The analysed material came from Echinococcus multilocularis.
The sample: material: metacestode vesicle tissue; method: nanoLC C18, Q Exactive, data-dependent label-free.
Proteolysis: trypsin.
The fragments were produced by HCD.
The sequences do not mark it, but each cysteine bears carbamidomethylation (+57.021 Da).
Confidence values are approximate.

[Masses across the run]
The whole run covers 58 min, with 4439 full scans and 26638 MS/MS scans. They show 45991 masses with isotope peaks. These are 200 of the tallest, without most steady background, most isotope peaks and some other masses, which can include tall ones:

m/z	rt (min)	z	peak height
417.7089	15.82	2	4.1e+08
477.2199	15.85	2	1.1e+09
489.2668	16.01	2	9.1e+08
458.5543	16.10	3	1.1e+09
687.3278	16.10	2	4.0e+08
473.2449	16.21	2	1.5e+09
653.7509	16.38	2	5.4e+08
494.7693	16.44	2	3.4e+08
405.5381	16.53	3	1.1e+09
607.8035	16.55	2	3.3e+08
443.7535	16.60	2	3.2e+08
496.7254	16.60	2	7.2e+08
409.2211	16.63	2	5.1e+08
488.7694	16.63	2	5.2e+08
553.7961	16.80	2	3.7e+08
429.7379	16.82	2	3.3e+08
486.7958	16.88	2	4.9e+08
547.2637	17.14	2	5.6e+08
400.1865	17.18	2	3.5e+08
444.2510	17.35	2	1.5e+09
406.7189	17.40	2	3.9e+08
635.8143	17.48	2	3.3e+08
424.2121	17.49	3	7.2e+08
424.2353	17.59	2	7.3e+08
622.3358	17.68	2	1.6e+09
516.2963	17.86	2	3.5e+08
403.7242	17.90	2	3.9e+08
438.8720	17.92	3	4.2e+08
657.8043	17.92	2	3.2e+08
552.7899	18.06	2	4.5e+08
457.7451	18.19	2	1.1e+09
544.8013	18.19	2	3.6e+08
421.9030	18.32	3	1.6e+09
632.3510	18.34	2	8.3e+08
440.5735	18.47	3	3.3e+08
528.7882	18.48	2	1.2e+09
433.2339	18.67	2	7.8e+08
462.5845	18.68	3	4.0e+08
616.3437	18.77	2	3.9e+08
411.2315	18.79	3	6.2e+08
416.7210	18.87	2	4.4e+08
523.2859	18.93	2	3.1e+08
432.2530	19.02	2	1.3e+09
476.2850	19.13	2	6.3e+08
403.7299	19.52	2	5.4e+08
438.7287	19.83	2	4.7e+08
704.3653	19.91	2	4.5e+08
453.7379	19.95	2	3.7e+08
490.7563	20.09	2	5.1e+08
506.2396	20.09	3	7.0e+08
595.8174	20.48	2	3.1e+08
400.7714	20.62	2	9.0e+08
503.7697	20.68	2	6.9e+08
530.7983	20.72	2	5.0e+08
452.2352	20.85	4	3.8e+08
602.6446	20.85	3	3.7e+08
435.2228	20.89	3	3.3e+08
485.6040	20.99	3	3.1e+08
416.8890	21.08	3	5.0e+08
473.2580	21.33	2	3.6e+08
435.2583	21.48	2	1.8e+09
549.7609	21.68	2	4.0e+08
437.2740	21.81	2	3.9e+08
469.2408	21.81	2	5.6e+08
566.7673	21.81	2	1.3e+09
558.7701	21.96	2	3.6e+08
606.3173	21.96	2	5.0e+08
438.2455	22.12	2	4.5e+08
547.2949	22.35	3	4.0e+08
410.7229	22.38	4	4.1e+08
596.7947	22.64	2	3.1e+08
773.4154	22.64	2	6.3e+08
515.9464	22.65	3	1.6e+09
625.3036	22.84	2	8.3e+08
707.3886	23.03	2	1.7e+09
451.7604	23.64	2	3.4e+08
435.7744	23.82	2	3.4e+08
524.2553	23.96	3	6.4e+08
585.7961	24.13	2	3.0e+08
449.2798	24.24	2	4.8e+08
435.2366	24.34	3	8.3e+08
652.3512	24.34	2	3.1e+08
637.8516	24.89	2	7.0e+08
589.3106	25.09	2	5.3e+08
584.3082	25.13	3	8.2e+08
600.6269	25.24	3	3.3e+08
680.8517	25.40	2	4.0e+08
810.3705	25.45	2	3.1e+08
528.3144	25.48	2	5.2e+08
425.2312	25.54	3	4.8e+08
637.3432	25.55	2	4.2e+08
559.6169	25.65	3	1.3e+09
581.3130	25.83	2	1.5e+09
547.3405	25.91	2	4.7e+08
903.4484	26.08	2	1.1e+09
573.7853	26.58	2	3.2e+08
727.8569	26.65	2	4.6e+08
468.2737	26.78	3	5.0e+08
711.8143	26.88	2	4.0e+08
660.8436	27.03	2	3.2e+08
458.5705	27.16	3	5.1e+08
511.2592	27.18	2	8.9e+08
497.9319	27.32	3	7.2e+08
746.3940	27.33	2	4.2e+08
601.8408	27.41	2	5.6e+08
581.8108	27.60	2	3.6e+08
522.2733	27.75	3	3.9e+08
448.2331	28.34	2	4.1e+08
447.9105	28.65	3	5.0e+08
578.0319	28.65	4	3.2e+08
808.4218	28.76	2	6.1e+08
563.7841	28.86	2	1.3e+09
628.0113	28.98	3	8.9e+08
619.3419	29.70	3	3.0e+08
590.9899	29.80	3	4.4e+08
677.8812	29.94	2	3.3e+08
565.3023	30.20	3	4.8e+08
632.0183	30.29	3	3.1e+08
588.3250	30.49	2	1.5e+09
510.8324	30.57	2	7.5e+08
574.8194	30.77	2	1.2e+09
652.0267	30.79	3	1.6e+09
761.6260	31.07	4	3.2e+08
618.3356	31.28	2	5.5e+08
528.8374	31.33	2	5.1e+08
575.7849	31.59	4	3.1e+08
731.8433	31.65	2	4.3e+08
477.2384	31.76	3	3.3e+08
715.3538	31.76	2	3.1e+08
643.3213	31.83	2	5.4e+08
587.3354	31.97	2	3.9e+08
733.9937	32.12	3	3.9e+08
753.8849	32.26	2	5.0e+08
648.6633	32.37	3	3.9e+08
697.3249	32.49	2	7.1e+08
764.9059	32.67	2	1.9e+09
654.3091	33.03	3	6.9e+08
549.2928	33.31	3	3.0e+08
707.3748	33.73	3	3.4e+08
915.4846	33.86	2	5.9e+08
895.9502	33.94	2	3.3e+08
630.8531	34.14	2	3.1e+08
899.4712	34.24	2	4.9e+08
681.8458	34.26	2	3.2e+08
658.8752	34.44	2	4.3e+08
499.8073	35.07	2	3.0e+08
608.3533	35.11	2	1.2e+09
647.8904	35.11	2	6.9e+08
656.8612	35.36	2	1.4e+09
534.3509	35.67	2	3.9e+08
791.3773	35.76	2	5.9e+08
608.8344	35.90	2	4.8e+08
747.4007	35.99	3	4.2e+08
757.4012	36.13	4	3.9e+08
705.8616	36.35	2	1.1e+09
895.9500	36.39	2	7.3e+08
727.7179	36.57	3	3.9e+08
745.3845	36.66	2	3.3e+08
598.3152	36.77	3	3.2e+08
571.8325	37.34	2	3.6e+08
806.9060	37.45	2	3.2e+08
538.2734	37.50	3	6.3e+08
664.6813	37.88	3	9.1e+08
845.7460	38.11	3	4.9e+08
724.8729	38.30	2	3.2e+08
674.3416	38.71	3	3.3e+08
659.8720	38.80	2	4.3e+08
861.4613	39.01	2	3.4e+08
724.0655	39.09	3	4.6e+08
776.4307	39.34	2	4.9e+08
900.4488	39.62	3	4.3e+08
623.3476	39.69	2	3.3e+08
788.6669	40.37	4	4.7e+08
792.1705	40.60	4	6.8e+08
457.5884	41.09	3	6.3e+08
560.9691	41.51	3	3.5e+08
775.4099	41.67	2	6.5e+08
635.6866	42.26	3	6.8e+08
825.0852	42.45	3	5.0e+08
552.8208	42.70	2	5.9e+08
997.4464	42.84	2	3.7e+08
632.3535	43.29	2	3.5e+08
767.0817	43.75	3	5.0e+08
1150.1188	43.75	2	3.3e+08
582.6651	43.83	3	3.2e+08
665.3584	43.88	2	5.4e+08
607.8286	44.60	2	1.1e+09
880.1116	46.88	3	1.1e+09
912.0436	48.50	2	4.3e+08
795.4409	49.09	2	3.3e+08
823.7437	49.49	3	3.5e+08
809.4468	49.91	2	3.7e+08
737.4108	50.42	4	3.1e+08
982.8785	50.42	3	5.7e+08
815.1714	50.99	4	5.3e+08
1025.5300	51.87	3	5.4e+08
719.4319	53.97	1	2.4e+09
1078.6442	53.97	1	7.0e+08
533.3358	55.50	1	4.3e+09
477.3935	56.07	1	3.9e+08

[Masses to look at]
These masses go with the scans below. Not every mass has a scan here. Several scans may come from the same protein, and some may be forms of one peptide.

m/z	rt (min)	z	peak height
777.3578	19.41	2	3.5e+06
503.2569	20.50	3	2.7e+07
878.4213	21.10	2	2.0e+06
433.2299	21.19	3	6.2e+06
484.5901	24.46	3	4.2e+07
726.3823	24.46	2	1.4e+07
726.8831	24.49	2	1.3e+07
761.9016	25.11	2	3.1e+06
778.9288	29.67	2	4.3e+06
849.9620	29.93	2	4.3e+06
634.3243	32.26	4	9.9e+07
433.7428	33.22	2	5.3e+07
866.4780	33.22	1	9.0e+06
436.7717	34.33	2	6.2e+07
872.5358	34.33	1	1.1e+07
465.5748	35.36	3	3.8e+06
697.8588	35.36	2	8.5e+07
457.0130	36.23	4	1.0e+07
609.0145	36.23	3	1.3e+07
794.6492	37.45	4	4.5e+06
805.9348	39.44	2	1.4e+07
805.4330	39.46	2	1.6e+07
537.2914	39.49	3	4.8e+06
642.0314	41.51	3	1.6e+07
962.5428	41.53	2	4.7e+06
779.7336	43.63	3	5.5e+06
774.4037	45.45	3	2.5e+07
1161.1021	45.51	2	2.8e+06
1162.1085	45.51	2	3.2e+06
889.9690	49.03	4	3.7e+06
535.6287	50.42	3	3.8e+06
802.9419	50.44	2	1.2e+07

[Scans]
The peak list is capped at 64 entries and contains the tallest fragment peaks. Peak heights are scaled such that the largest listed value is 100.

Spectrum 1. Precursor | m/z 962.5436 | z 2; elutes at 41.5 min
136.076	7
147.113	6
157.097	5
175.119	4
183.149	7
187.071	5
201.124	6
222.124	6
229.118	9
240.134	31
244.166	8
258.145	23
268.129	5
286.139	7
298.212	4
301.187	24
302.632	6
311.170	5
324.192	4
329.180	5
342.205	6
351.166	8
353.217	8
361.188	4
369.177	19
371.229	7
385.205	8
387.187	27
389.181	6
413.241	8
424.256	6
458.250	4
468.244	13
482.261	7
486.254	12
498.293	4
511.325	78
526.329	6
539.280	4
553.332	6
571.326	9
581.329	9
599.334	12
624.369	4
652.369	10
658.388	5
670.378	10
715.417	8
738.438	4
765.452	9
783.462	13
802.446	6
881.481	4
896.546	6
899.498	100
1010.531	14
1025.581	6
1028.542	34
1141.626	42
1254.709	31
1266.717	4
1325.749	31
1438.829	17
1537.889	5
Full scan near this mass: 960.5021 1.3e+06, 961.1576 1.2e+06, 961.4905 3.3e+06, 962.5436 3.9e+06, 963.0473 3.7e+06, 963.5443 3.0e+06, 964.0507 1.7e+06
Peaks accounted for:
ion	m/z
y9	899.498
y5	511.325
y11	1141.626
y10	1028.542
y12	1254.709
b2-H2O	240.134
y13	1325.749
b3	387.187
y3	301.187
b2	258.145
b3-H2O	369.177
y14	1438.829
y10-H2O	1010.531
b4-H2O	468.244
b7	783.462
b4	486.254
b5	599.334
b6	670.378
b6-H2O	652.369
b7-H2O	765.452
b5-H2O	581.329
int. EV	229.118
y2	244.166
y7	715.417
int. EVLA	413.241
b8	896.546
b9	1025.581
y1	147.113
int. PSGF	389.181
int. EVL	342.205
y8	802.446
int. EV-CO	201.124
y6	658.388
y15	1537.889
y9-H2O	881.481
int. EVL-H2O	324.192
int. LAL	298.212
Putative peptide: EKEVLALLEPSGFPIGPK (confident)
From: Lipase maturation factor (EmuJ_000995800, A0A068YFY9)

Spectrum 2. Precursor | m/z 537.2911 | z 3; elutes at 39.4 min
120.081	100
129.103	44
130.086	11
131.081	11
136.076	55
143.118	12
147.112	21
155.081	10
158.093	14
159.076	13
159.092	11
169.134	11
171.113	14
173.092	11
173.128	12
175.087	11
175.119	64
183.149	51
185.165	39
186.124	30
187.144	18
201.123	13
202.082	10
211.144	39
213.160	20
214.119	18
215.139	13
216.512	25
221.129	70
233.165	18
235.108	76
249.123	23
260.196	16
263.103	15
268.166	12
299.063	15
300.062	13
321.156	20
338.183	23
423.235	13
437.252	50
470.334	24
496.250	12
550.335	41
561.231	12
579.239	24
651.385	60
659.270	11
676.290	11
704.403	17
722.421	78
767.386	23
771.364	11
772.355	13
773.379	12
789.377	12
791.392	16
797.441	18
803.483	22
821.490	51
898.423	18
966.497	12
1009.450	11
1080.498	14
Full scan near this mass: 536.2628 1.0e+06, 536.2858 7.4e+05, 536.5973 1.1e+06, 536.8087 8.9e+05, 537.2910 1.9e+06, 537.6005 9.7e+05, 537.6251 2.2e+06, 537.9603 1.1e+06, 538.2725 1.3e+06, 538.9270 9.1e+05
Peaks accounted for:
ion	m/z
imm F	120.081
y6	722.421
a2	221.129
y1	175.119
y5	651.385
imm Y	136.076
int. PI-CO	183.149
y7	821.490
y3	437.252
y4	550.335
int. PI	211.144
int. IV-CO	185.165
b5	579.239
b2	249.123
y2	338.183
y7-H2O	803.483
y2-NH3	321.156
int. IV	213.160
int. TL-CO	187.144
y6-H2O	704.403
int. VA	171.113
y1-NH3	158.093
int. TL	215.139
b7-NH3	772.355
b5-H2O	561.231
int. VA-CO	143.118
b7	789.377
int. AT	173.092
b7-H2O	771.364
b6	676.290
b6-NH3	659.270
int. AT-H2O	155.081
int. NS	202.082
Putative peptide: TFENSPIVATLVYR (confident)
From: Lipase maturation factor (EmuJ_000995800, A0A068YFY9)

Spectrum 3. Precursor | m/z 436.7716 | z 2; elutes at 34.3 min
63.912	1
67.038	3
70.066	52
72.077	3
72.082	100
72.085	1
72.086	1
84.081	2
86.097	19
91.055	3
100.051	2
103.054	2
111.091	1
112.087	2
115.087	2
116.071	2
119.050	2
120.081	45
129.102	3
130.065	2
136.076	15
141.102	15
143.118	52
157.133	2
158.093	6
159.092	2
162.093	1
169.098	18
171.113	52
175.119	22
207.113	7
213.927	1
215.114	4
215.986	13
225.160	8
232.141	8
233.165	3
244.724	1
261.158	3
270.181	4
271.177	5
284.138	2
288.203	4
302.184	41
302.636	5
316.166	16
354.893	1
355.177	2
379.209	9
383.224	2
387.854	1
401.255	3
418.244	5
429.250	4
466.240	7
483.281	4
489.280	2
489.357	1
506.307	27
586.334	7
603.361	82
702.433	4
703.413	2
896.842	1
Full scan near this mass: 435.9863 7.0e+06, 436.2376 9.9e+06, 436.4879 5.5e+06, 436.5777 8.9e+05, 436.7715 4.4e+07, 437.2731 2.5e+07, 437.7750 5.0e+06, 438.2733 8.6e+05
Peaks accounted for:
ion	m/z
imm V	72.082
y5	603.361
b2	171.113
imm P	70.066
a2	143.118
imm F	120.081
y5++	302.184
y4	506.307
y1	175.119
imm L/I	86.097
int. PA	169.098
int. PAF	316.166
int. PA-CO	141.102
y5-NH3	586.334
y1-NH3	158.093
y2-NH3	271.177
y3-NH3	418.244
y6	702.433
y2	288.203
b3	270.181
int. PAFI	429.250
int. FI-CO	233.165
int. FI	261.158
y4-NH3	489.280
imm R-NH3	112.087
Putative peptide: GLVPAFIR (confident)
From: Mitochondrial substrate solute carrier (A0A068Y893)

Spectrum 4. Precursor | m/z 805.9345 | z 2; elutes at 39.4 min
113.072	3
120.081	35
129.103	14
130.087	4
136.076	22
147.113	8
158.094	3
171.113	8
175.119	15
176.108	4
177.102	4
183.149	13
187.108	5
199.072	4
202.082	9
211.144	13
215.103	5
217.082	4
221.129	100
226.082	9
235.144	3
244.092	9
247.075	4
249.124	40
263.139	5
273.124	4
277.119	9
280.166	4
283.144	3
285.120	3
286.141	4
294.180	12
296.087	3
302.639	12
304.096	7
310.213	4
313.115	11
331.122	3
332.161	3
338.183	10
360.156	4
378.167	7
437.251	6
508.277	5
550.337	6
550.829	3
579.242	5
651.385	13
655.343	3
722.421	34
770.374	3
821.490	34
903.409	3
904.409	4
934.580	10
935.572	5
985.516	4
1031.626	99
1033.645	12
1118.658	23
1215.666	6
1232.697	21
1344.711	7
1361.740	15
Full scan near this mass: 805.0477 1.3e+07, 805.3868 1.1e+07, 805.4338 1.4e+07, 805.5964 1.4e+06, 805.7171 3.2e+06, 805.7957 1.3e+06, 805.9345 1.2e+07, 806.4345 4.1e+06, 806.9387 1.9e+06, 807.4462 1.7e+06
Peaks accounted for:
ion	m/z
a2	221.129
y9	1031.626
b2	249.124
imm F	120.081
y6	722.421
y7	821.490
y10	1118.658
imm Y	136.076
y11	1232.697
y1	175.119
y12	1361.740
int. PI-CO	183.149
y5	651.385
int. PI	211.144
y2	338.183
y8	934.580
int. EN-H2O	226.082
int. FE	277.119
int. NS	202.082
int. EN	244.092
int. VA	171.113
b3	378.167
y12-NH3	1344.711
y4	550.337
y11-NH3	1215.666
y3	437.251
int. VY	263.139
b5	579.242
int. PIV	310.213
b3-H2O	360.156
y1-NH3	158.094
y10-H2O++	550.829
int. VY-CO	235.144
Putative peptide: TFENSPIVATLVYR isolated at M+1 (confident)
From: Lipase maturation factor (EmuJ_000995800, A0A068YFY9)

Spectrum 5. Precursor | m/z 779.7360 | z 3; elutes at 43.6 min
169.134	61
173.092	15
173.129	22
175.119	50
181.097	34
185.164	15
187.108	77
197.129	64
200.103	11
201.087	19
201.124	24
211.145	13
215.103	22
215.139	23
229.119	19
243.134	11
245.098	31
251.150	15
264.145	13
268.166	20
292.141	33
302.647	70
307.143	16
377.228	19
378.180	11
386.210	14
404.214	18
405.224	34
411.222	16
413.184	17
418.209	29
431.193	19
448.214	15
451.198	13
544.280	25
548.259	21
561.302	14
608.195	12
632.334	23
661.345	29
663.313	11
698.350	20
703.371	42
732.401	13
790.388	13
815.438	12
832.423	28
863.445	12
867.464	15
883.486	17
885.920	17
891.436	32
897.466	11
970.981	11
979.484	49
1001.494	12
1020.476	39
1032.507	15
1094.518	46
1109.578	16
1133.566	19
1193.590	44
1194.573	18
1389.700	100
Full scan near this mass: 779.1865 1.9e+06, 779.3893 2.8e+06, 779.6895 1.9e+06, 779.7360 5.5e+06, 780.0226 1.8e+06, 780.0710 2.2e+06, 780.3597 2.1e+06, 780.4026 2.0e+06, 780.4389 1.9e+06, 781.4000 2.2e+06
Peaks accounted for:
ion	m/z
y13	1389.700
y1	175.119
y9	979.484
y10	1094.518
y11	1193.590
y7	703.371
y3++	181.097
int. IPGH	405.224
int. PGH	292.141
b2	245.098
b8++	418.209
y8	832.423
b5	544.280
y6	632.334
b7	698.350
int. IPG	268.166
b4	431.193
b4-H2O	413.184
int. PVVD	411.222
y4	448.214
y5	561.302
y17++	897.466
Putative peptide: M[Oxidation]PSVIPGHLPVVDFEAALSGER (confident)
From: Lipase maturation factor (EmuJ_000995800, A0A068YFY9)

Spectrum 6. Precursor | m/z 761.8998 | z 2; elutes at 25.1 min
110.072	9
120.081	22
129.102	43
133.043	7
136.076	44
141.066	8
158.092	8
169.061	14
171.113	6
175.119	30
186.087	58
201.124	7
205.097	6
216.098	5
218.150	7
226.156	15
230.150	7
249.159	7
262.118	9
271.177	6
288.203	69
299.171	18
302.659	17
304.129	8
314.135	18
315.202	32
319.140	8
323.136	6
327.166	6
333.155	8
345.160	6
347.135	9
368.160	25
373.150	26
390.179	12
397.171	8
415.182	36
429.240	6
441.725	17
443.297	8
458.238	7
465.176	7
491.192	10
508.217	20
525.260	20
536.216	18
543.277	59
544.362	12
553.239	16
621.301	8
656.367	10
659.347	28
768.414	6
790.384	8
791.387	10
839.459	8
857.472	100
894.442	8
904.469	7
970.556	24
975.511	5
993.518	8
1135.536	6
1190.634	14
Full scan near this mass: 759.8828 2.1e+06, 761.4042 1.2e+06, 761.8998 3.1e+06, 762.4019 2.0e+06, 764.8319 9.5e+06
Peaks accounted for:
ion	m/z
y8	857.472
int. PTDTK	543.277
b2	186.087
imm Y	136.076
int. PTDT	415.182
y3	315.202
b4-NH3	373.150
int. FGY	368.160
y9	970.556
imm F	120.081
int. PTD	314.135
b5-NH3	536.216
b5	553.239
y11	1190.634
b2-NH3	169.061
b4	390.179
y4	443.297
b3	333.155
y8-H2O	839.459
a2	158.092
int. NFG	319.140
y2-NH3	201.124
y2	218.150
y8++	429.240
Putative peptide: ANFGYIPTDTKPKA (confident)
From: Mitochondrial substrate solute carrier (A0A068Y893)

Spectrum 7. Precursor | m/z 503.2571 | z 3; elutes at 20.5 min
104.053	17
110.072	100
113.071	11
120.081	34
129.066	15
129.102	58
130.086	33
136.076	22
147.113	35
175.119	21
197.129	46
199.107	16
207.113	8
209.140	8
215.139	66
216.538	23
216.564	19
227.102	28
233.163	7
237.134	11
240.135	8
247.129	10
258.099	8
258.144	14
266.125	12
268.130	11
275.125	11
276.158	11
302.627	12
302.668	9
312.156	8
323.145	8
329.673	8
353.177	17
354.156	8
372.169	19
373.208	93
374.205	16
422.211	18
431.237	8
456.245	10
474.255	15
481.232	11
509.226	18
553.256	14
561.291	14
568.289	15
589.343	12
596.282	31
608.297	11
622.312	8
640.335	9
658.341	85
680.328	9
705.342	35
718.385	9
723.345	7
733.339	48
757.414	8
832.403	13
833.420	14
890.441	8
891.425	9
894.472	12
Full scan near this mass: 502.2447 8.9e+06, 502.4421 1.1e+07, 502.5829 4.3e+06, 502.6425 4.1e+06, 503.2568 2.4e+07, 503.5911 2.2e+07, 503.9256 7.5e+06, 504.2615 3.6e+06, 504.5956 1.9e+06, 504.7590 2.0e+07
Peaks accounted for:
ion	m/z
imm H	110.072
y3	373.208
y6	658.341
a2	215.139
y1-H2O	129.102
b6-H2O	733.339
int. VP	197.129
y1	147.113
imm F	120.081
y1-NH3	130.086
b5-H2O	596.282
int. PE	227.102
int. SFH	372.169
int. SFHH	509.226
int. TP	199.107
b10++	568.289
y4	474.255
y5	561.291
y2-H2O	258.144
b7-H2O	832.403
y8	894.472
int. HV	237.134
int. HH	275.125
y2	276.158
int. HH-CO	247.129
y4-H2O	456.245
y6-H2O	640.335
int. HV-CO	209.140
b3-H2O	312.156
y6++	329.673
int. SFH-H2O	354.156
y7	757.414
Putative peptide: ELSFHHVPSTPEK (confident)
From: Lipase maturation factor (EmuJ_000995800, A0A068YFY9)

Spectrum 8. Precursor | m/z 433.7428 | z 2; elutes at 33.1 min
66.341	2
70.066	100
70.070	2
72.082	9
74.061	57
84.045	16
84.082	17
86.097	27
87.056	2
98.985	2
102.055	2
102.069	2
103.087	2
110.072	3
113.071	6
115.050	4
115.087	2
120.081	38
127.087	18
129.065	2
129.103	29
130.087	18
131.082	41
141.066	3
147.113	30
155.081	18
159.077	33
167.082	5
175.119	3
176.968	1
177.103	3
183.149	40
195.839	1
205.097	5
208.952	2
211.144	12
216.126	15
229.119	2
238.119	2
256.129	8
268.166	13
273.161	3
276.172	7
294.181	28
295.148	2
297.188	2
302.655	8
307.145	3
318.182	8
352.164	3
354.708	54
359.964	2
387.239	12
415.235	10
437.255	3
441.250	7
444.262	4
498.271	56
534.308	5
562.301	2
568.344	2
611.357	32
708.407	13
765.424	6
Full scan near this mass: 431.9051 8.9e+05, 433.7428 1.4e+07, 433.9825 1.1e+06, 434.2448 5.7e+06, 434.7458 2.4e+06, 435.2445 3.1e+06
Peaks accounted for:
ion	m/z
imm P	70.066
a1	74.061
y4	498.271
y6++	354.708
a2	131.082
int. PL-CO	183.149
imm F	120.081
b2	159.077
y5	611.357
y1	147.113
y1-H2O	129.103
y2	294.181
imm L/I	86.097
int. GP-CO	127.087
int. GP	155.081
y1-NH3	130.087
imm K-NH3	84.082
int. GPL	268.166
y6	708.407
int. PL	211.144
int. PLGF	415.235
int. LGF	318.182
b3	256.129
y2-H2O	276.172
y3	441.250
y7	765.424
int. GF	205.097
int. GFF	352.164
int. GF-CO	177.103
b2-H2O	141.066
int. PLGFF	562.301
b3-H2O	238.119
Putative peptide: TGPLGFFK (confident)
From: Mitochondrial substrate solute carrier (A0A068Y893)

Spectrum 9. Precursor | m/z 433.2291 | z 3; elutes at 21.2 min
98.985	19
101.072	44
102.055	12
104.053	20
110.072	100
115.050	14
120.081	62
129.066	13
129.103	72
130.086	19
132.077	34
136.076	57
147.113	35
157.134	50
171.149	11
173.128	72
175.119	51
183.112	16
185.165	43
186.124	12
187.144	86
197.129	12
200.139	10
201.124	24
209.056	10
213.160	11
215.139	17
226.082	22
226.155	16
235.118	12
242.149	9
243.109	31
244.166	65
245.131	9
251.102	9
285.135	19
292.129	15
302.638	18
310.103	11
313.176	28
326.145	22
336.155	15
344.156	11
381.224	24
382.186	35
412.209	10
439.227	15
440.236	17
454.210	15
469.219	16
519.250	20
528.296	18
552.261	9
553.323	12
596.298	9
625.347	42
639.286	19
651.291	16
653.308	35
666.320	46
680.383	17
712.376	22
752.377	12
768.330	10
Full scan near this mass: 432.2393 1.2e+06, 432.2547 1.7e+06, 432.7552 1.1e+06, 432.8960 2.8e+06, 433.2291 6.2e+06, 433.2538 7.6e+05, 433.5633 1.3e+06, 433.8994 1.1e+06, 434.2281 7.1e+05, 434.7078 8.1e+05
Peaks accounted for:
ion	m/z
imm H	110.072
y1-H2O	129.103
y2	244.166
imm F	120.081
imm Q	101.072
y5	625.347
y1	147.113
int. PFH	382.186
b2	243.109
y5++	313.176
y3	381.224
b3-H2O	326.145
b2-NH3	226.082
y6	712.376
y1-NH3	130.086
y4	528.296
y2-H2O	226.155
int. SPFH	469.219
b4-H2O	439.227
b3	344.156
y7-NH3++	412.209
Putative peptide: NQTLQSPFHPK isolated at M+1 (fairly confident)
From: cGMP-dependent protein kinase (EmuJ_000158500, A0A087VZG3)

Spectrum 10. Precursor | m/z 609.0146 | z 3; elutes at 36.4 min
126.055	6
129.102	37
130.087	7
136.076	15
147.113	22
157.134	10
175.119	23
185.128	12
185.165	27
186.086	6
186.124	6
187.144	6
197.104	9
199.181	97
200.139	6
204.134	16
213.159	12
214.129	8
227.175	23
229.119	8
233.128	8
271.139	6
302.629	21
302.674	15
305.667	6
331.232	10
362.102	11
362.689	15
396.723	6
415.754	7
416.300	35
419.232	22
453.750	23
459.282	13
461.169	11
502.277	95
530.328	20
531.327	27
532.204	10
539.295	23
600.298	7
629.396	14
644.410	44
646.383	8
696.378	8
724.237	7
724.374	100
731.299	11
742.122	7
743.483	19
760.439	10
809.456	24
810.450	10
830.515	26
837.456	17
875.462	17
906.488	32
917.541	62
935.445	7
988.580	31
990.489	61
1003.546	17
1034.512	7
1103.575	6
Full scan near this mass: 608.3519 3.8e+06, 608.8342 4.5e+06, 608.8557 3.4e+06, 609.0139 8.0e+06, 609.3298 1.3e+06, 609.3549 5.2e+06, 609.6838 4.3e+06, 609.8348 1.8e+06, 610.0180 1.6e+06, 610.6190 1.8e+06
Peaks accounted for:
ion	m/z
b7	724.374
y8	917.541
y5	644.410
y3	416.300
y9	988.580
y4	531.327
y7	830.515
b5	539.295
y1	175.119
b8++	419.232
y6	743.483
b8	837.456
b7++	362.689
y8++	459.282
b2-NH3	197.104
b2	214.129
b14-H2O++	696.378
y7++	415.754
y3-NH3++	200.139
b6++	305.667
Putative peptide: GRPLDANLASSVLDKLR (confident)
From: Lipase maturation factor (EmuJ_000995800, A0A068YFY9)
Probable second peptide in the scan: LIDDMVAQALK (2+), giving y1 147.113, b2 227.175, y3 331.232, y5 530.328, y6 629.396, y7 760.439, y8 875.462, y9 990.489, y10 1103.575

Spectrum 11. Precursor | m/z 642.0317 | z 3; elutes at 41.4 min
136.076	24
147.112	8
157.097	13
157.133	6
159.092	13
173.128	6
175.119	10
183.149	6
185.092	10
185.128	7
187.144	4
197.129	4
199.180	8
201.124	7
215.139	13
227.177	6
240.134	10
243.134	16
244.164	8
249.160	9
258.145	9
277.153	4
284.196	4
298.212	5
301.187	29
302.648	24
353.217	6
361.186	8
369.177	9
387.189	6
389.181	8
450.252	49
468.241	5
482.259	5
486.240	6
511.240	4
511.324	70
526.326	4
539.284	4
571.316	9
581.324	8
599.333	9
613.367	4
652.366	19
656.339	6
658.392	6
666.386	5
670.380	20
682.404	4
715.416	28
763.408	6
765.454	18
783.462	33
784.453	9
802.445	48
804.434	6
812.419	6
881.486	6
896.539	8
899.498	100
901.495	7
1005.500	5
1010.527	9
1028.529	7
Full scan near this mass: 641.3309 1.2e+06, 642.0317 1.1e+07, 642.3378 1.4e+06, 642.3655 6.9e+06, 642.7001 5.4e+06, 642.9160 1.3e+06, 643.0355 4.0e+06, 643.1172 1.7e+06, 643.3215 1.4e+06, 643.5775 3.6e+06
Same neutral mass as scan 1, at another charge and at about the same time. The peaks in common include that scan's y2, y3, y5, y6, y7, y8, y9 and y10.
Peaks accounted for:
ion	m/z
y9	899.498
y5	511.324
y9++	450.252
y8	802.445
b7	783.462
y3	301.187
y7	715.416
b6	670.380
b6-H2O	652.366
b7-H2O	765.454
int. LE	243.134
int. LE-CO	215.139
b2-H2O	240.134
b3-H2O++	185.092
y10-H2O	1010.527
b3-H2O	369.177
b5	599.333
y11++	571.316
b2	258.145
b5-H2O	581.324
int. LL-CO	199.180
y2	244.164
int. PSGF	389.181
y1	147.112
b8	896.539
int. LA	185.128
y10	1028.529
y6	658.392
int. LL	227.177
b3	387.189
y9-H2O	881.486
int. LA-CO	157.133
int. LAL	298.212
b4-H2O	468.241
int. VLA	284.196
Putative peptide: EKEVLALLEPSGFPIGPK (confident)
From: Lipase maturation factor (EmuJ_000995800, A0A068YFY9)

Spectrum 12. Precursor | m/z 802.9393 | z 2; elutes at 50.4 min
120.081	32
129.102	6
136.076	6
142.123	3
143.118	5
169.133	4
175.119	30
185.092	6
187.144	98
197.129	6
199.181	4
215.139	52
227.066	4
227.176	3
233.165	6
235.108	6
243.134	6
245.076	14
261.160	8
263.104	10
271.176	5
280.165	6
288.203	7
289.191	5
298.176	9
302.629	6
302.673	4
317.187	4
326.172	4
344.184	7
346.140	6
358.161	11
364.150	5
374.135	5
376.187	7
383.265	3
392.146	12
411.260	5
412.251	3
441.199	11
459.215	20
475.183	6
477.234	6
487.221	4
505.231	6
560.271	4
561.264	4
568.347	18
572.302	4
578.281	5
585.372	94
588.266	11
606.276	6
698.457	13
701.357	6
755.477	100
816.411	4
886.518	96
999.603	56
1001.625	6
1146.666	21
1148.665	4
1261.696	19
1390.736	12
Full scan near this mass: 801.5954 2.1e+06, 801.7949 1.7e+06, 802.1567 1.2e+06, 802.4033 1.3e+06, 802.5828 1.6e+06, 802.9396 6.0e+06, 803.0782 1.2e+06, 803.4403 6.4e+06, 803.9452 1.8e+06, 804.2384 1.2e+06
Peaks accounted for:
ion	m/z
y7	755.477
a2	187.144
y8	886.518
y5	585.372
y9	999.603
b2	215.139
imm F	120.081
y1	175.119
y10	1146.666
y11	1261.696
y5-NH3	568.347
int. ED	245.076
y6	698.457
y12	1390.736
int. EDF	392.146
b4-H2O	441.199
int. LED	358.161
b5-H2O	588.266
int. DF	263.104
int. IPS	298.176
int. FL	261.160
y2	288.203
b3	344.184
int. DFL	376.187
int. DF-CO	235.108
b2-H2O	197.129
b6-H2O	701.357
int. LE	243.134
int. FL-CO	233.165
int. LEDF	505.231
int. PS	185.092
int. IPS-H2O	280.165
b5	606.276
int. IPSI	411.260
int. EDF-H2O	374.135
a5	578.281
y2-NH3	271.176
int. ED-H2O	227.066
b3-H2O	326.172
int. II-CO	199.181
int. II	227.176
Putative peptide: TLEDFLMGIPSIIR (confident)
From: Lipase maturation factor (EmuJ_000995800, A0A068YFY9)

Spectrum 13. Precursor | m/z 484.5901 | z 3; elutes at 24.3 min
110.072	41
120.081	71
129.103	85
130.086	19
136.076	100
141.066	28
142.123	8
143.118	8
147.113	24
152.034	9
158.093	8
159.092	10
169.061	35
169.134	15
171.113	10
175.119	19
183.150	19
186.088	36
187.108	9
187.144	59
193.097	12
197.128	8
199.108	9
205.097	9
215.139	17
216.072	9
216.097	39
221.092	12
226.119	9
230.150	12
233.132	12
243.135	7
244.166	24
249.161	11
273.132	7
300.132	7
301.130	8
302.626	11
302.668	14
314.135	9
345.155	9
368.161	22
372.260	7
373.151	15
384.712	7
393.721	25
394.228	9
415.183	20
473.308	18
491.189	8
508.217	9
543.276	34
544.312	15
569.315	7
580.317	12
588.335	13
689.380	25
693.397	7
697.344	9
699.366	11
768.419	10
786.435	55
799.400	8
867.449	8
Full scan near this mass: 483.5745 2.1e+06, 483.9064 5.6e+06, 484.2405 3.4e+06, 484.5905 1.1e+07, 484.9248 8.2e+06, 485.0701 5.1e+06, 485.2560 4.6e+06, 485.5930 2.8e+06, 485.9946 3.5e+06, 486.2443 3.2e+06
Compared with scan 6, the neutral mass is about 71.04 Da lighter. The peaks in common include that scan's b2. Moved by the same mass, divided by the ion's charge: that scan's y2 to 147.113 (y1 here), y3 to 244.166 (y2 here), y4 to 372.260 (y3 here), y8 to 786.435 (y7 here), y8++ to 393.721 (y7++ here).
Peaks accounted for:
ion	m/z
imm Y	136.076
y1-H2O	129.103
imm F	120.081
y7	786.435
b2	186.088
b2-NH3	169.061
int. PTDTK	543.276
y7++	393.721
y6	689.380
y2	244.166
y1	147.113
int. FGY	368.161
int. PTDT	415.183
y1-NH3	130.086
y4	473.308
b4-NH3	373.151
y5	588.335
int. GY	221.092
int. TK	230.150
int. GY-CO	193.097
y7-H2O	768.419
int. PT-CO	171.113
int. PT	199.108
int. FG	205.097
int. PTD	314.135
a2	158.093
y7-H2O++	384.712
y3	372.260
Putative peptide: ANFGYIPTDTKPK (confident)
From: Mitochondrial substrate solute carrier (A0A068Y893)

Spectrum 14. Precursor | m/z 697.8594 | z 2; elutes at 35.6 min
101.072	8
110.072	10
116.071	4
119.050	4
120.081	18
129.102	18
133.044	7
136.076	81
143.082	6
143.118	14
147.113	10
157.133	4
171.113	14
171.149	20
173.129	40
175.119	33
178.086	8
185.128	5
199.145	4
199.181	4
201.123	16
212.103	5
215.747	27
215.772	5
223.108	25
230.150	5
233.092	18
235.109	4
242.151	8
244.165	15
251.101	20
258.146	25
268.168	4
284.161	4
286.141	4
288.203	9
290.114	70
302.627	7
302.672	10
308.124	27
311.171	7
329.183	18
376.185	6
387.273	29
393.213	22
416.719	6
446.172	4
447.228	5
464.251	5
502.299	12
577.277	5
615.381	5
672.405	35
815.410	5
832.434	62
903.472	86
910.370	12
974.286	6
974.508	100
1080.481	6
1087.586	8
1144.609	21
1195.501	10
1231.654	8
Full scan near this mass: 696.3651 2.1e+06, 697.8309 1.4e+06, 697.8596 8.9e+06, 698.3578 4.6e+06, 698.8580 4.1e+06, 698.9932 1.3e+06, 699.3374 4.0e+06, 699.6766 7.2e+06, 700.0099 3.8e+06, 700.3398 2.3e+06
Peaks accounted for:
ion	m/z
y9	974.508
y8	903.472
imm Y	136.076
b3-H2O	290.114
y7	832.434
y6	672.405
y1	175.119
y3	387.273
b3	308.124
a2	223.108
int. SGL	258.146
y11	1144.609
b2	251.101
int. SGLA	329.183
b2-H2O	233.092
int. GL-CO	143.118
int. GL	171.113
y4	502.299
y2	288.203
y10	1087.586
int. GLA	242.151
y12	1231.654
imm C(cam)	133.044
int. AA	143.082
y7++	416.719
int. LA	185.128
y7-NH3	815.410
y5	615.381
int. LA-CO	157.133
int. CGLD	446.172
int. GLD	286.141
Putative peptide: YSGLAACGLDVLR (confident)
From: Mitochondrial substrate solute carrier (A0A068Y893)

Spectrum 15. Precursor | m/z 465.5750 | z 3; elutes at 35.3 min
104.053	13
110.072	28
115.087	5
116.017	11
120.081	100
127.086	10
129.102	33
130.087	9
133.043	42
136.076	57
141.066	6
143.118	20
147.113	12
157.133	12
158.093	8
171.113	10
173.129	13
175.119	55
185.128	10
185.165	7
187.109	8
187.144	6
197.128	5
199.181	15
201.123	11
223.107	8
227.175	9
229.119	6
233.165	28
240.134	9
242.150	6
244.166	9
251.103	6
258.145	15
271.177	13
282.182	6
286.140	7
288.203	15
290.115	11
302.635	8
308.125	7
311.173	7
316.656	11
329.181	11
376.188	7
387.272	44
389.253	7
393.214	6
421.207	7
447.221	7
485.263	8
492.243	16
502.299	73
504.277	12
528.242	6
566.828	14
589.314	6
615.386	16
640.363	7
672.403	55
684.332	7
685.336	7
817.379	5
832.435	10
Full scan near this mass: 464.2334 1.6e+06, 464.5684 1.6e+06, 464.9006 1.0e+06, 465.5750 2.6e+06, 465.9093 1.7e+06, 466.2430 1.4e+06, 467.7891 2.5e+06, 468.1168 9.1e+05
Same neutral mass as scan 14, in a different charge state and at about the same time. The peaks in common include scan 14's b3, y1, y2, y3, y4, y5, y6 and y7.
Peaks accounted for:
ion	m/z
y4	502.299
imm Y	136.076
y6	672.403
y1	175.119
y3	387.272
imm C(cam)	133.043
b5	492.243
y5	615.386
int. SGL	258.145
y2	288.203
y2-NH3	271.177
int. SGLA	329.181
b3-H2O	290.115
y7	832.435
int. SGL-H2O	240.134
a2	223.107
y1-NH3	158.093
b3	308.125
b4	421.207
int. GLD	286.140
a4	393.214
b2	251.103
int. GLA	242.150
Putative peptide: YSGLAACGLDVLR (confident)
From: Mitochondrial substrate solute carrier (A0A068Y893)

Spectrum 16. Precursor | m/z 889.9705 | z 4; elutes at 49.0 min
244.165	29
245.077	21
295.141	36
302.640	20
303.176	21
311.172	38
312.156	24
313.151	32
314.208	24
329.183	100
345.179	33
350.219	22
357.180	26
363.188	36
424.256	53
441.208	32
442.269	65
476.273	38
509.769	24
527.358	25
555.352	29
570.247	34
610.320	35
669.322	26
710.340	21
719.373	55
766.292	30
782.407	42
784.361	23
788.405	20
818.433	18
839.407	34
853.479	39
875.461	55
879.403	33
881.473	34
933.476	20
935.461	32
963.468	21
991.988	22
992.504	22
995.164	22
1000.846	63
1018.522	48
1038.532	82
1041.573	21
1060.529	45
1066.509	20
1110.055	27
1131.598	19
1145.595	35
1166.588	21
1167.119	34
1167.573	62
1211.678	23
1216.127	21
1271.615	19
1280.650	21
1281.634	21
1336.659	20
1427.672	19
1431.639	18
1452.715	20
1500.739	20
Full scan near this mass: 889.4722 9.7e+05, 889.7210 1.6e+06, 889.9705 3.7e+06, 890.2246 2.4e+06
Peaks accounted for:
ion	m/z
int. LSQ	329.183
y9	1038.532
b4	442.269
y26+++	1000.846
y10	1167.573
y8	875.461
y6	719.373
b4-H2O	424.256
y18++	1060.529
y4	476.273
int. LSQ-H2O	311.172
int. PSQ-H2O	295.141
y3	363.188
y3-H2O	345.179
int. PSQ	313.151
int. PSQQ	441.208
y16++	935.461
b5	555.352
y19++	1110.055
int. PSQQEV	669.322
int. QEV	357.180
a5	527.358
b3	314.208
int. LVH	350.219
y17++	991.988
y20++	1166.588
y22++	1280.650
y21++	1216.127
y26++	1500.739
y7	818.433
Putative peptide: LLSQLPSQQEVLVHLLNTDMKEYGVGWIESK isolated at M+2 (fairly confident)
From: Ubiquitin associated translation elongation factor EF1B (EmuJ_000961700, A0A068YBL2)

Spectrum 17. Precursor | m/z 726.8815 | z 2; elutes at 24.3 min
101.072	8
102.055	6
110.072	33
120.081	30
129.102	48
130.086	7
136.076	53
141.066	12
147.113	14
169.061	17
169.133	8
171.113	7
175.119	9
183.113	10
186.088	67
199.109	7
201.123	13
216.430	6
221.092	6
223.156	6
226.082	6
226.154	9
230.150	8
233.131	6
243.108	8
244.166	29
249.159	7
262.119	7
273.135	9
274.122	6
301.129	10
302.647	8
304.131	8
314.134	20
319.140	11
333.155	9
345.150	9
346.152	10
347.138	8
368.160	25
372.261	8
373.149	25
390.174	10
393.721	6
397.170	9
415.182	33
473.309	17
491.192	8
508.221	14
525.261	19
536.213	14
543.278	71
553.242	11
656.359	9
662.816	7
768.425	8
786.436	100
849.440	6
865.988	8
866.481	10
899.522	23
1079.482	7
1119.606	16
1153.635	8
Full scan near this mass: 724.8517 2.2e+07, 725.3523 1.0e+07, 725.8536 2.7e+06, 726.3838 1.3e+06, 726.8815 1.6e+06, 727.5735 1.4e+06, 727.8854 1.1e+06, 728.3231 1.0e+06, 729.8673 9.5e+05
Peaks accounted for:
ion	m/z
y7	786.436
int. PTDTK	543.278
b2	186.088
imm Y	136.076
y1-H2O	129.102
int. PTDT	415.182
imm F	120.081
y2	244.166
int. FGY	368.160
b4-NH3	373.149
y8	899.522
int. PTD	314.134
b2-NH3	169.061
y4	473.309
y10	1119.606
y1	147.113
b5-NH3	536.213
int. NFG	319.140
b5	553.242
b4	390.174
y2-H2O	226.154
b3	333.155
y3	372.261
y7-H2O	768.425
int. TK	230.150
int. NF	262.119
int. PT	199.109
y1-NH3	130.086
int. PT-CO	171.113
int. GY	221.092
y7++	393.721
Putative peptide: ANFGYIPTDTKPK isolated at M+1 (confident)
From: Mitochondrial substrate solute carrier (A0A068Y893)

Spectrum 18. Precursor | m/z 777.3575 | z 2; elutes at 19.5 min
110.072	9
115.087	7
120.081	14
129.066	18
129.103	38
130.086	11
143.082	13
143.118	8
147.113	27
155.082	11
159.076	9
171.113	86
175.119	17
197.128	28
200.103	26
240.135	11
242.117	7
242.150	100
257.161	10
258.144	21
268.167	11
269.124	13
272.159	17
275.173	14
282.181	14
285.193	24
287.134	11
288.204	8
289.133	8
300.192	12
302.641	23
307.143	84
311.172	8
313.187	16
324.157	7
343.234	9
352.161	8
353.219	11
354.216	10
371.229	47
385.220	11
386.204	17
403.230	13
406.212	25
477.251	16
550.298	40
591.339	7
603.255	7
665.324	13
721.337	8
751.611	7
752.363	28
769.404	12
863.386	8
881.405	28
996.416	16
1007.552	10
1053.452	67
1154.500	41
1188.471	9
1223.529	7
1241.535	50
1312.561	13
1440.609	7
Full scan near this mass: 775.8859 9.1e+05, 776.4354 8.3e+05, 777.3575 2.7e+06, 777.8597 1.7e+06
Peaks accounted for:
ion	m/z
b3	242.150
b2	171.113
y9	1053.452
y11	1241.535
y10	1154.500
y4	550.298
y1-H2O	129.103
y6	752.363
y7	881.405
y1	147.113
int. GAA	200.103
a4	285.193
y2-NH3	258.144
int. GA	129.066
y3-NH3	386.204
b4	313.187
y8	996.416
y2	275.173
imm F	120.081
y12	1312.561
y5	665.324
y3	403.230
int. AA	143.082
y1-NH3	130.086
y3-H2O	385.220
int. GAAS	287.134
y2-H2O	257.161
int. AS	159.076
a2	143.118
y7-H2O	863.386
int. AA-CO	115.087
y14	1440.609
y11-H2O	1223.529
Putative peptide: IGAASTGDESDFQQK (confident)
From: Ubiquitin associated translation elongation factor EF1B (EmuJ_000961700, A0A068YBL2)

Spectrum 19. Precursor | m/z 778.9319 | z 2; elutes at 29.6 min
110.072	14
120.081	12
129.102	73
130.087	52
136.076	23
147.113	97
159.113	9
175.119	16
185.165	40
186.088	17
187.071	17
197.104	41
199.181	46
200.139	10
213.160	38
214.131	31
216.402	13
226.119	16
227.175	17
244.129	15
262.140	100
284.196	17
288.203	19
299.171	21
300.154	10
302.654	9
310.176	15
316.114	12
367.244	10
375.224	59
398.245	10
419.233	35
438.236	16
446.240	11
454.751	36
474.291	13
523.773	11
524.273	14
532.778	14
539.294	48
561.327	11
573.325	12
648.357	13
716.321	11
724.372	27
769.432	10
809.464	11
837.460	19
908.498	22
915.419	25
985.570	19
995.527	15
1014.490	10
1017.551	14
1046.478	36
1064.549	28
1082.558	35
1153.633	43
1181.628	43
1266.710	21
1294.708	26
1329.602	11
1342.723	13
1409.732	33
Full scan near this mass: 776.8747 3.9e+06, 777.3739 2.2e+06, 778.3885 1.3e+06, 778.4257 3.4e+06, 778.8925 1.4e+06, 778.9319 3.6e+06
Peaks accounted for:
ion	m/z
y2	262.140
y1	147.113
y1-H2O	129.102
y3	375.224
y1-NH3	130.087
b5	539.294
b12	1181.628
a12	1153.633
b2-NH3	197.104
int. VL-CO	185.165
int. VL	213.160
b9++	454.751
b8++	419.233
b11	1082.558
b14	1409.732
b2	214.131
b11-H2O	1064.549
b7	724.372
b13	1294.708
b9	908.498
int. ANL	299.171
a13	1266.710
b8	837.460
int. AN	186.088
int. DA	187.071
b10	995.527
y2-H2O	244.129
y10	1017.551
b11-H2O++	532.778
y6	648.357
y13	1342.723
y4	474.291
b9-NH3++	446.240
y5	561.327
a8	809.464
int. LDA	300.154
int. RPL	367.244
Putative peptide: GRPLDANLASSVLDK isolated at M+1 (fairly confident)
From: Lipase maturation factor (EmuJ_000995800, A0A068YFY9)

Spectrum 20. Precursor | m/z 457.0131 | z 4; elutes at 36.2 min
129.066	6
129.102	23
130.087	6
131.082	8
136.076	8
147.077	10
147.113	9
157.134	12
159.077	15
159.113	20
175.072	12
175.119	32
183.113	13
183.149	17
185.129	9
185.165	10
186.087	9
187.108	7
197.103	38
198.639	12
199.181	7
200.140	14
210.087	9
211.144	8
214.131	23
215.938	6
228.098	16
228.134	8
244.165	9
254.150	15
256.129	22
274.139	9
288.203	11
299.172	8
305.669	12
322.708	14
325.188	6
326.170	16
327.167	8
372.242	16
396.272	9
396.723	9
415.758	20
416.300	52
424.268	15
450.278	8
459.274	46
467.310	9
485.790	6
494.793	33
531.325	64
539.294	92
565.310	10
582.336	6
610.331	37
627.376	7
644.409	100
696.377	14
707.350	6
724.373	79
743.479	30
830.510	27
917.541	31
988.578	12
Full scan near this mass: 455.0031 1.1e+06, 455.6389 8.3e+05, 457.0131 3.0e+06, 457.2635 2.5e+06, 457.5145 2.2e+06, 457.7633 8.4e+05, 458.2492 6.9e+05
The same neutral mass as scan 10, in a different charge state and at about the same time. Recurring here: scan 10's y4, y5, y6, y7, y7++, y8, y8++ and y9.
Peaks accounted for:
ion	m/z
y5	644.409
b5	539.294
b7	724.373
y4	531.325
y3	416.300
y8++	459.274
b2-NH3	197.103
b6	610.331
y9++	494.793
y1	175.119
y8	917.541
y6	743.479
y7	830.510
b2	214.131
int. SSV-H2O	256.129
int. SV-CO	159.113
y7++	415.758
int. PL-CO	183.149
y6++	372.242
int. PLD	326.170
b4	424.268
int. AS	159.077
y5++	322.708
y3-NH3++	200.140
a7	696.377
int. SS	175.072
b6++	305.669
int. LA-CO	157.134
y9	988.578
y2	288.203
int. SS-CO	147.077
int. SSV	274.139
int. AN	186.087
a4	396.272
int. LA	185.129
int. NL	228.134
int. AS-CO	131.082
int. ANL	299.172
int. PL	211.144
int. SV	187.108
y5-NH3	627.376
b7-NH3	707.350
a6	582.336
y9-H2O++	485.790
Putative peptide: GRPLDANLASSVLDKLR (confident)
From: Lipase maturation factor (EmuJ_000995800, A0A068YFY9)

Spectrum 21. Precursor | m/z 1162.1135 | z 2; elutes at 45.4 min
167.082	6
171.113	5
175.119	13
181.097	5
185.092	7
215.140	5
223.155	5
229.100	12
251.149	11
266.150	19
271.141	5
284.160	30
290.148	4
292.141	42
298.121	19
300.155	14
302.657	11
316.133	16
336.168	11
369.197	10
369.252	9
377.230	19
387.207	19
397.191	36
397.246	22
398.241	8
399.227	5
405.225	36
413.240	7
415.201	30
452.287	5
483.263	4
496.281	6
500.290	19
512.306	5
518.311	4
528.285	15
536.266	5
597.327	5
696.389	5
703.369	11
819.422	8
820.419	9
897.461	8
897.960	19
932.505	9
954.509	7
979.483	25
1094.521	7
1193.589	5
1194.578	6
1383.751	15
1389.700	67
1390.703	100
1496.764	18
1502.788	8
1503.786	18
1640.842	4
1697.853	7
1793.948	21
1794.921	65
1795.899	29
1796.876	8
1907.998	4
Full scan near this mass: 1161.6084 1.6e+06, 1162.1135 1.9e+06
Peaks accounted for:
ion	m/z
y13 13C	1390.703
y13	1389.700
int. PGH	292.141
int. IPGH	405.225
b4-H2O	397.191
int. PSV	284.160
b4	415.201
y9	979.483
int. PSVI	397.246
b3-H2O	298.121
int. PSV-H2O	266.150
a5	500.290
y17++ 13C	897.960
a4	387.207
y14 13C	1503.786
b3	316.133
b5	528.285
y1	175.119
b2	229.100
y7	703.369
b9	932.505
y15++	820.419
y17++	897.461
b8	819.422
y14	1502.788
y10	1094.521
y11	1193.589
Putative peptide: MPSVIPGHLPVVDFEAALSGER isolated at M+2 (fairly confident)
From: Lipase maturation factor (EmuJ_000995800, A0A068YFY9)

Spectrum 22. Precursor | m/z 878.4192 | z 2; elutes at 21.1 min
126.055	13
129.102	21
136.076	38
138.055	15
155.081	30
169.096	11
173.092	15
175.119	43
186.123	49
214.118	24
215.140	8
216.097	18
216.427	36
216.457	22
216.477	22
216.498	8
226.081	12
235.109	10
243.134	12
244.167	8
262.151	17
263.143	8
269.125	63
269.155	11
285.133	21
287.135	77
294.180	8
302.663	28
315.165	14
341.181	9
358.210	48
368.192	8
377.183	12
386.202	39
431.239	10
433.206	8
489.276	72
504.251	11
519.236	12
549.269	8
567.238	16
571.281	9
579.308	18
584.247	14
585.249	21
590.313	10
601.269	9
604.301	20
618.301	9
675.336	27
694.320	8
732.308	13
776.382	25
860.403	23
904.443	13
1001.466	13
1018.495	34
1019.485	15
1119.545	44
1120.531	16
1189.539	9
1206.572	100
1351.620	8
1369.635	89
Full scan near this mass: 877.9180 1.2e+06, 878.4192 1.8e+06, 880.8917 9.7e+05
Peaks accounted for: none made
Putative peptide: none found

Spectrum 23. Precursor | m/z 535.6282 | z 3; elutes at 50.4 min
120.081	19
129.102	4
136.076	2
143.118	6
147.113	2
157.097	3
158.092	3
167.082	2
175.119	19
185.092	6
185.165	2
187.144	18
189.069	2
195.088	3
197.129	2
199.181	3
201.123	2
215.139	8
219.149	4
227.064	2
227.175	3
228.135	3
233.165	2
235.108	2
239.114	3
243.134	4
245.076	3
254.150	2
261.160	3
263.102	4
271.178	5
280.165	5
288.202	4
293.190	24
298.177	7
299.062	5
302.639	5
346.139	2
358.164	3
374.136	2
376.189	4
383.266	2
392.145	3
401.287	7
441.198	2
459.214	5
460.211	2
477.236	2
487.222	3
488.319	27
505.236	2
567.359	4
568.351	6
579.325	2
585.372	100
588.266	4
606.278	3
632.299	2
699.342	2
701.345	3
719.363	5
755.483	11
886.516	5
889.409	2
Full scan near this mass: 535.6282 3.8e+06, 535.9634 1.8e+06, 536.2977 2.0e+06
Same neutral mass as scan 12, in a different charge state and at about the same time. Recurring here: that scan's b2, b5, y1, y2, y5, y7 and y8.
Peaks accounted for:
ion	m/z
y5	585.372
y4	488.319
y5++	293.190
imm F	120.081
y1	175.119
a2	187.144
y7	755.483
b2	215.139
int. IPS	298.177
y3	401.287
y5-NH3	568.351
int. PS	185.092
b6	719.363
b4	459.214
y2-NH3	271.178
y8	886.516
int. IPS-H2O	280.165
int. DF	263.102
y5-H2O	567.359
int. DFL	376.189
b5-H2O	588.266
y2	288.202
int. LE	243.134
int. PS-CO	157.097
b5	606.278
b6-H2O	701.345
int. EDF	392.145
int. II-CO	199.181
int. FL	261.160
y1-NH3	158.092
int. ED	245.076
int. II	227.175
int. FL-CO	233.165
b4-H2O	441.198
int. PS-H2O	167.082
b2-H2O	197.129
b8-H2O	889.409
int. SI	201.123
int. MG	189.069
int. DF-CO	235.108
int. ED-H2O	227.064
int. EDF-H2O	374.136
Putative peptide: TLEDFLMGIPSIIR (confident)
From: Lipase maturation factor (EmuJ_000995800, A0A068YFY9)

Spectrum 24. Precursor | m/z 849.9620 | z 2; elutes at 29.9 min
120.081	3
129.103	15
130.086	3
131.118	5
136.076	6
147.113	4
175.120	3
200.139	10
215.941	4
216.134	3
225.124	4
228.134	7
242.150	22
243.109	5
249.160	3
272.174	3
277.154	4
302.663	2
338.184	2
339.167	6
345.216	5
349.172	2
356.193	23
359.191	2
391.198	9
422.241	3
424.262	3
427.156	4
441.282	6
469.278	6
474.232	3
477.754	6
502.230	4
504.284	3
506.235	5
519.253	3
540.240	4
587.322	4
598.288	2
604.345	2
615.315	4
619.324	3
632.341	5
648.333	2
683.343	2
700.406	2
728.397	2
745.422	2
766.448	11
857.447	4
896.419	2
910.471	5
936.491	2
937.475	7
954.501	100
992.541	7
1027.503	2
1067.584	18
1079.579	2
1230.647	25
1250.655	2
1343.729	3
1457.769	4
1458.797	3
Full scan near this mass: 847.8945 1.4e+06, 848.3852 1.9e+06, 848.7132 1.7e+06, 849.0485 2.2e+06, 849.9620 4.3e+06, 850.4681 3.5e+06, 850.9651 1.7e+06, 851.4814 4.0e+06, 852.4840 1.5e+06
Peaks accounted for:
ion	m/z
y9	954.501
y11	1230.647
b3	356.193
b2	242.150
y10	1067.584
int. NI-CO	200.139
int. NIY	391.198
int. NI	228.134
y9-NH3	937.475
imm Y	136.076
b3-NH3	339.167
b4	469.278
a4	441.282
y9++	477.754
int. QN	243.109
b5	632.341
b5-NH3	615.315
int. IY	277.154
y13	1457.769
y8	857.447
b2-NH3	225.124
y1	175.120
int. NIYL	504.284
int. QNIY	519.253
int. IY-CO	249.160
y2	272.174
y12	1343.729
y9-H2O	936.491
a5	604.345
b3-H2O	338.184
b6-NH3	728.397
b6	745.422
Putative peptide: LQNIYLPPTQASTPR (confident)
From: Lipase maturation factor (EmuJ_000995800, A0A068YFY9)

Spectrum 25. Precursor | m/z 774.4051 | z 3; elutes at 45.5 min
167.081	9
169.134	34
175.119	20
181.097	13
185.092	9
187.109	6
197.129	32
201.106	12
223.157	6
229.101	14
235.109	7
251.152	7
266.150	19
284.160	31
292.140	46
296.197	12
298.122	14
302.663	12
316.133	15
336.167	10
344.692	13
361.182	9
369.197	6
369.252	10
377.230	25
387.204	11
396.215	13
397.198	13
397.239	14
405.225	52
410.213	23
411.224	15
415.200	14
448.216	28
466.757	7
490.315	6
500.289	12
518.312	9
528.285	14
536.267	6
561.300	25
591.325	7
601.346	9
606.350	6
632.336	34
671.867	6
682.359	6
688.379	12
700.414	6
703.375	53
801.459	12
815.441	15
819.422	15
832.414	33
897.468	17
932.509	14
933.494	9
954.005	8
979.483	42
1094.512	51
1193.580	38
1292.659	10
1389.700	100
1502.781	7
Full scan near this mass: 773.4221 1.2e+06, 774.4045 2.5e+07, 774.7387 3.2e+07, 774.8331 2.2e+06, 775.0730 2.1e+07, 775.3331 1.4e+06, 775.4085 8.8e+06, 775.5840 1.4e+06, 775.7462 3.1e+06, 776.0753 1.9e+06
Relative to scan 5, the neutral mass is about 15.99 Da lighter. Recurring here: that scan's y6, y7, y8, y9, y10, y11, y13 and y17++. Shifted by that mass, divided by the ion's charge: scan 5's b2 to 229.101, b4 to 415.200, b5 to 528.285, b7 to 682.359, b8++ to 410.213.
Peaks accounted for:
ion	m/z
y13	1389.700
y7	703.375
int. IPGH	405.225
y10	1094.512
int. PGH	292.140
y9	979.483
y11	1193.580
y6	632.336
int. PV-CO	169.134
y8	832.414
int. PV	197.129
int. PSV	284.160
y4	448.216
y5	561.300
b8++	410.213
y1	175.119
int. PSV-H2O	266.150
y17++	897.468
b3	316.133
b8	819.422
int. PVVD	411.224
b5	528.285
b3-H2O	298.122
b9	932.509
b2	229.101
b4	415.200
y3++	181.097
int. PVV	296.197
a2	201.106
a5	500.289
a4	387.204
y12	1292.659
int. PS	185.092
y3	361.182
int. PGHLPV	601.346
int. PS-H2O	167.081
y18++	954.005
y14	1502.781
int. HL	251.152
b9++	466.757
b13++	671.867
b7	682.359
int. SV	187.109
int. HL-CO	223.157
Putative peptide: MPSVIPGHLPVVDFEAALSGER (confident)
From: Lipase maturation factor (EmuJ_000995800, A0A068YFY9)

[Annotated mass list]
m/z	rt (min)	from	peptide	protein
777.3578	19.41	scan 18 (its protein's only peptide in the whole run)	IGAASTGDESDFQQK	Ubiquitin associated translation elongation factor EF1B (A0A068YBL2) (rests on one peptide)
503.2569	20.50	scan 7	ELSFHHVPSTPEK	Lipase maturation factor (A0A068YFY9)
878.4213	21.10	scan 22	unlabelled	-
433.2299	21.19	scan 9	NQTLQSPFHPK isolated at M+1	cGMP-dependent protein kinase (A0A087VZG3)
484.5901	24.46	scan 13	ANFGYIPTDTKPK	Mitochondrial substrate solute carrier (A0A068Y893)
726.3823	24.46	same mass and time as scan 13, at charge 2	ANFGYIPTDTKPK	Mitochondrial substrate solute carrier (A0A068Y893)
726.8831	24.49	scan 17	ANFGYIPTDTKPK isolated at M+1	Mitochondrial substrate solute carrier (A0A068Y893)
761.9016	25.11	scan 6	ANFGYIPTDTKPKA	Mitochondrial substrate solute carrier (A0A068Y893)
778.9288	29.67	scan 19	GRPLDANLASSVLDK isolated at M+1	Lipase maturation factor (A0A068YFY9)
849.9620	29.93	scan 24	LQNIYLPPTQASTPR	Lipase maturation factor (A0A068YFY9)
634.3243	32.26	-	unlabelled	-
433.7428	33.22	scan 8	TGPLGFFK	Mitochondrial substrate solute carrier (A0A068Y893)
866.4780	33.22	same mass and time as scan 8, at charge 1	TGPLGFFK	Mitochondrial substrate solute carrier (A0A068Y893)
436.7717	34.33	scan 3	GLVPAFIR	Mitochondrial substrate solute carrier (A0A068Y893)
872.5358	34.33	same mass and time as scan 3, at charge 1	GLVPAFIR	Mitochondrial substrate solute carrier (A0A068Y893)
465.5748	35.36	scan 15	YSGLAACGLDVLR	Mitochondrial substrate solute carrier (A0A068Y893)
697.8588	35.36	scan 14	YSGLAACGLDVLR	Mitochondrial substrate solute carrier (A0A068Y893)
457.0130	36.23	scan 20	GRPLDANLASSVLDKLR	Lipase maturation factor (A0A068YFY9)
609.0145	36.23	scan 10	GRPLDANLASSVLDKLR	Lipase maturation factor (A0A068YFY9)
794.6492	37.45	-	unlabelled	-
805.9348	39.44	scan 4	TFENSPIVATLVYR isolated at M+1	Lipase maturation factor (A0A068YFY9)
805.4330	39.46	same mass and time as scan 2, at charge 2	TFENSPIVATLVYR	Lipase maturation factor (A0A068YFY9)
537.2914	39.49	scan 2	TFENSPIVATLVYR	Lipase maturation factor (A0A068YFY9)
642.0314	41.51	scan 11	EKEVLALLEPSGFPIGPK	Lipase maturation factor (A0A068YFY9)
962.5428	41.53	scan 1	EKEVLALLEPSGFPIGPK	Lipase maturation factor (A0A068YFY9)
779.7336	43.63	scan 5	M[Oxidation]PSVIPGHLPVVDFEAALSGER	Lipase maturation factor (A0A068YFY9)
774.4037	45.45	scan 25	MPSVIPGHLPVVDFEAALSGER	Lipase maturation factor (A0A068YFY9)
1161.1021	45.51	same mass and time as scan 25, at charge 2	MPSVIPGHLPVVDFEAALSGER	Lipase maturation factor (A0A068YFY9)
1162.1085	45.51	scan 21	MPSVIPGHLPVVDFEAALSGER isolated at M+2	Lipase maturation factor (A0A068YFY9)
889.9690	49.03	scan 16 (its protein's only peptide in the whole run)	LLSQLPSQQEVLVHLLNTDMKEYGVGWIESK isolated at M+2	Ubiquitin associated translation elongation factor EF1B (A0A068YBL2) (rests on one peptide)
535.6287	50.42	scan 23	TLEDFLMGIPSIIR	Lipase maturation factor (A0A068YFY9)
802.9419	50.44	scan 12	TLEDFLMGIPSIIR	Lipase maturation factor (A0A068YFY9)

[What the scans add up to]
- Scans 1, 2, 4, 5, 7, 10, 11, 12, 19, 20, 21, 23, 24 and 25: 8 peptides of Lipase maturation factor (EmuJ_000995800, A0A068YFY9). These scans cover residues 47-60, 454-502, 507-524, 549-563 and 579-595 of its 621 residues.
- Scans 3, 6, 8, 13, 14, 15 and 17: 5 peptides of Mitochondrial substrate solute carrier (A0A068Y893). These scans cover residues 233-261 and 278-291 of its 291 residues.
- Scans 16 and 18: 2 peptides of Ubiquitin associated translation elongation factor EF1B (EmuJ_000961700, A0A068YBL2). These scans cover residues 20-50 and 229-243 of its 542 residues.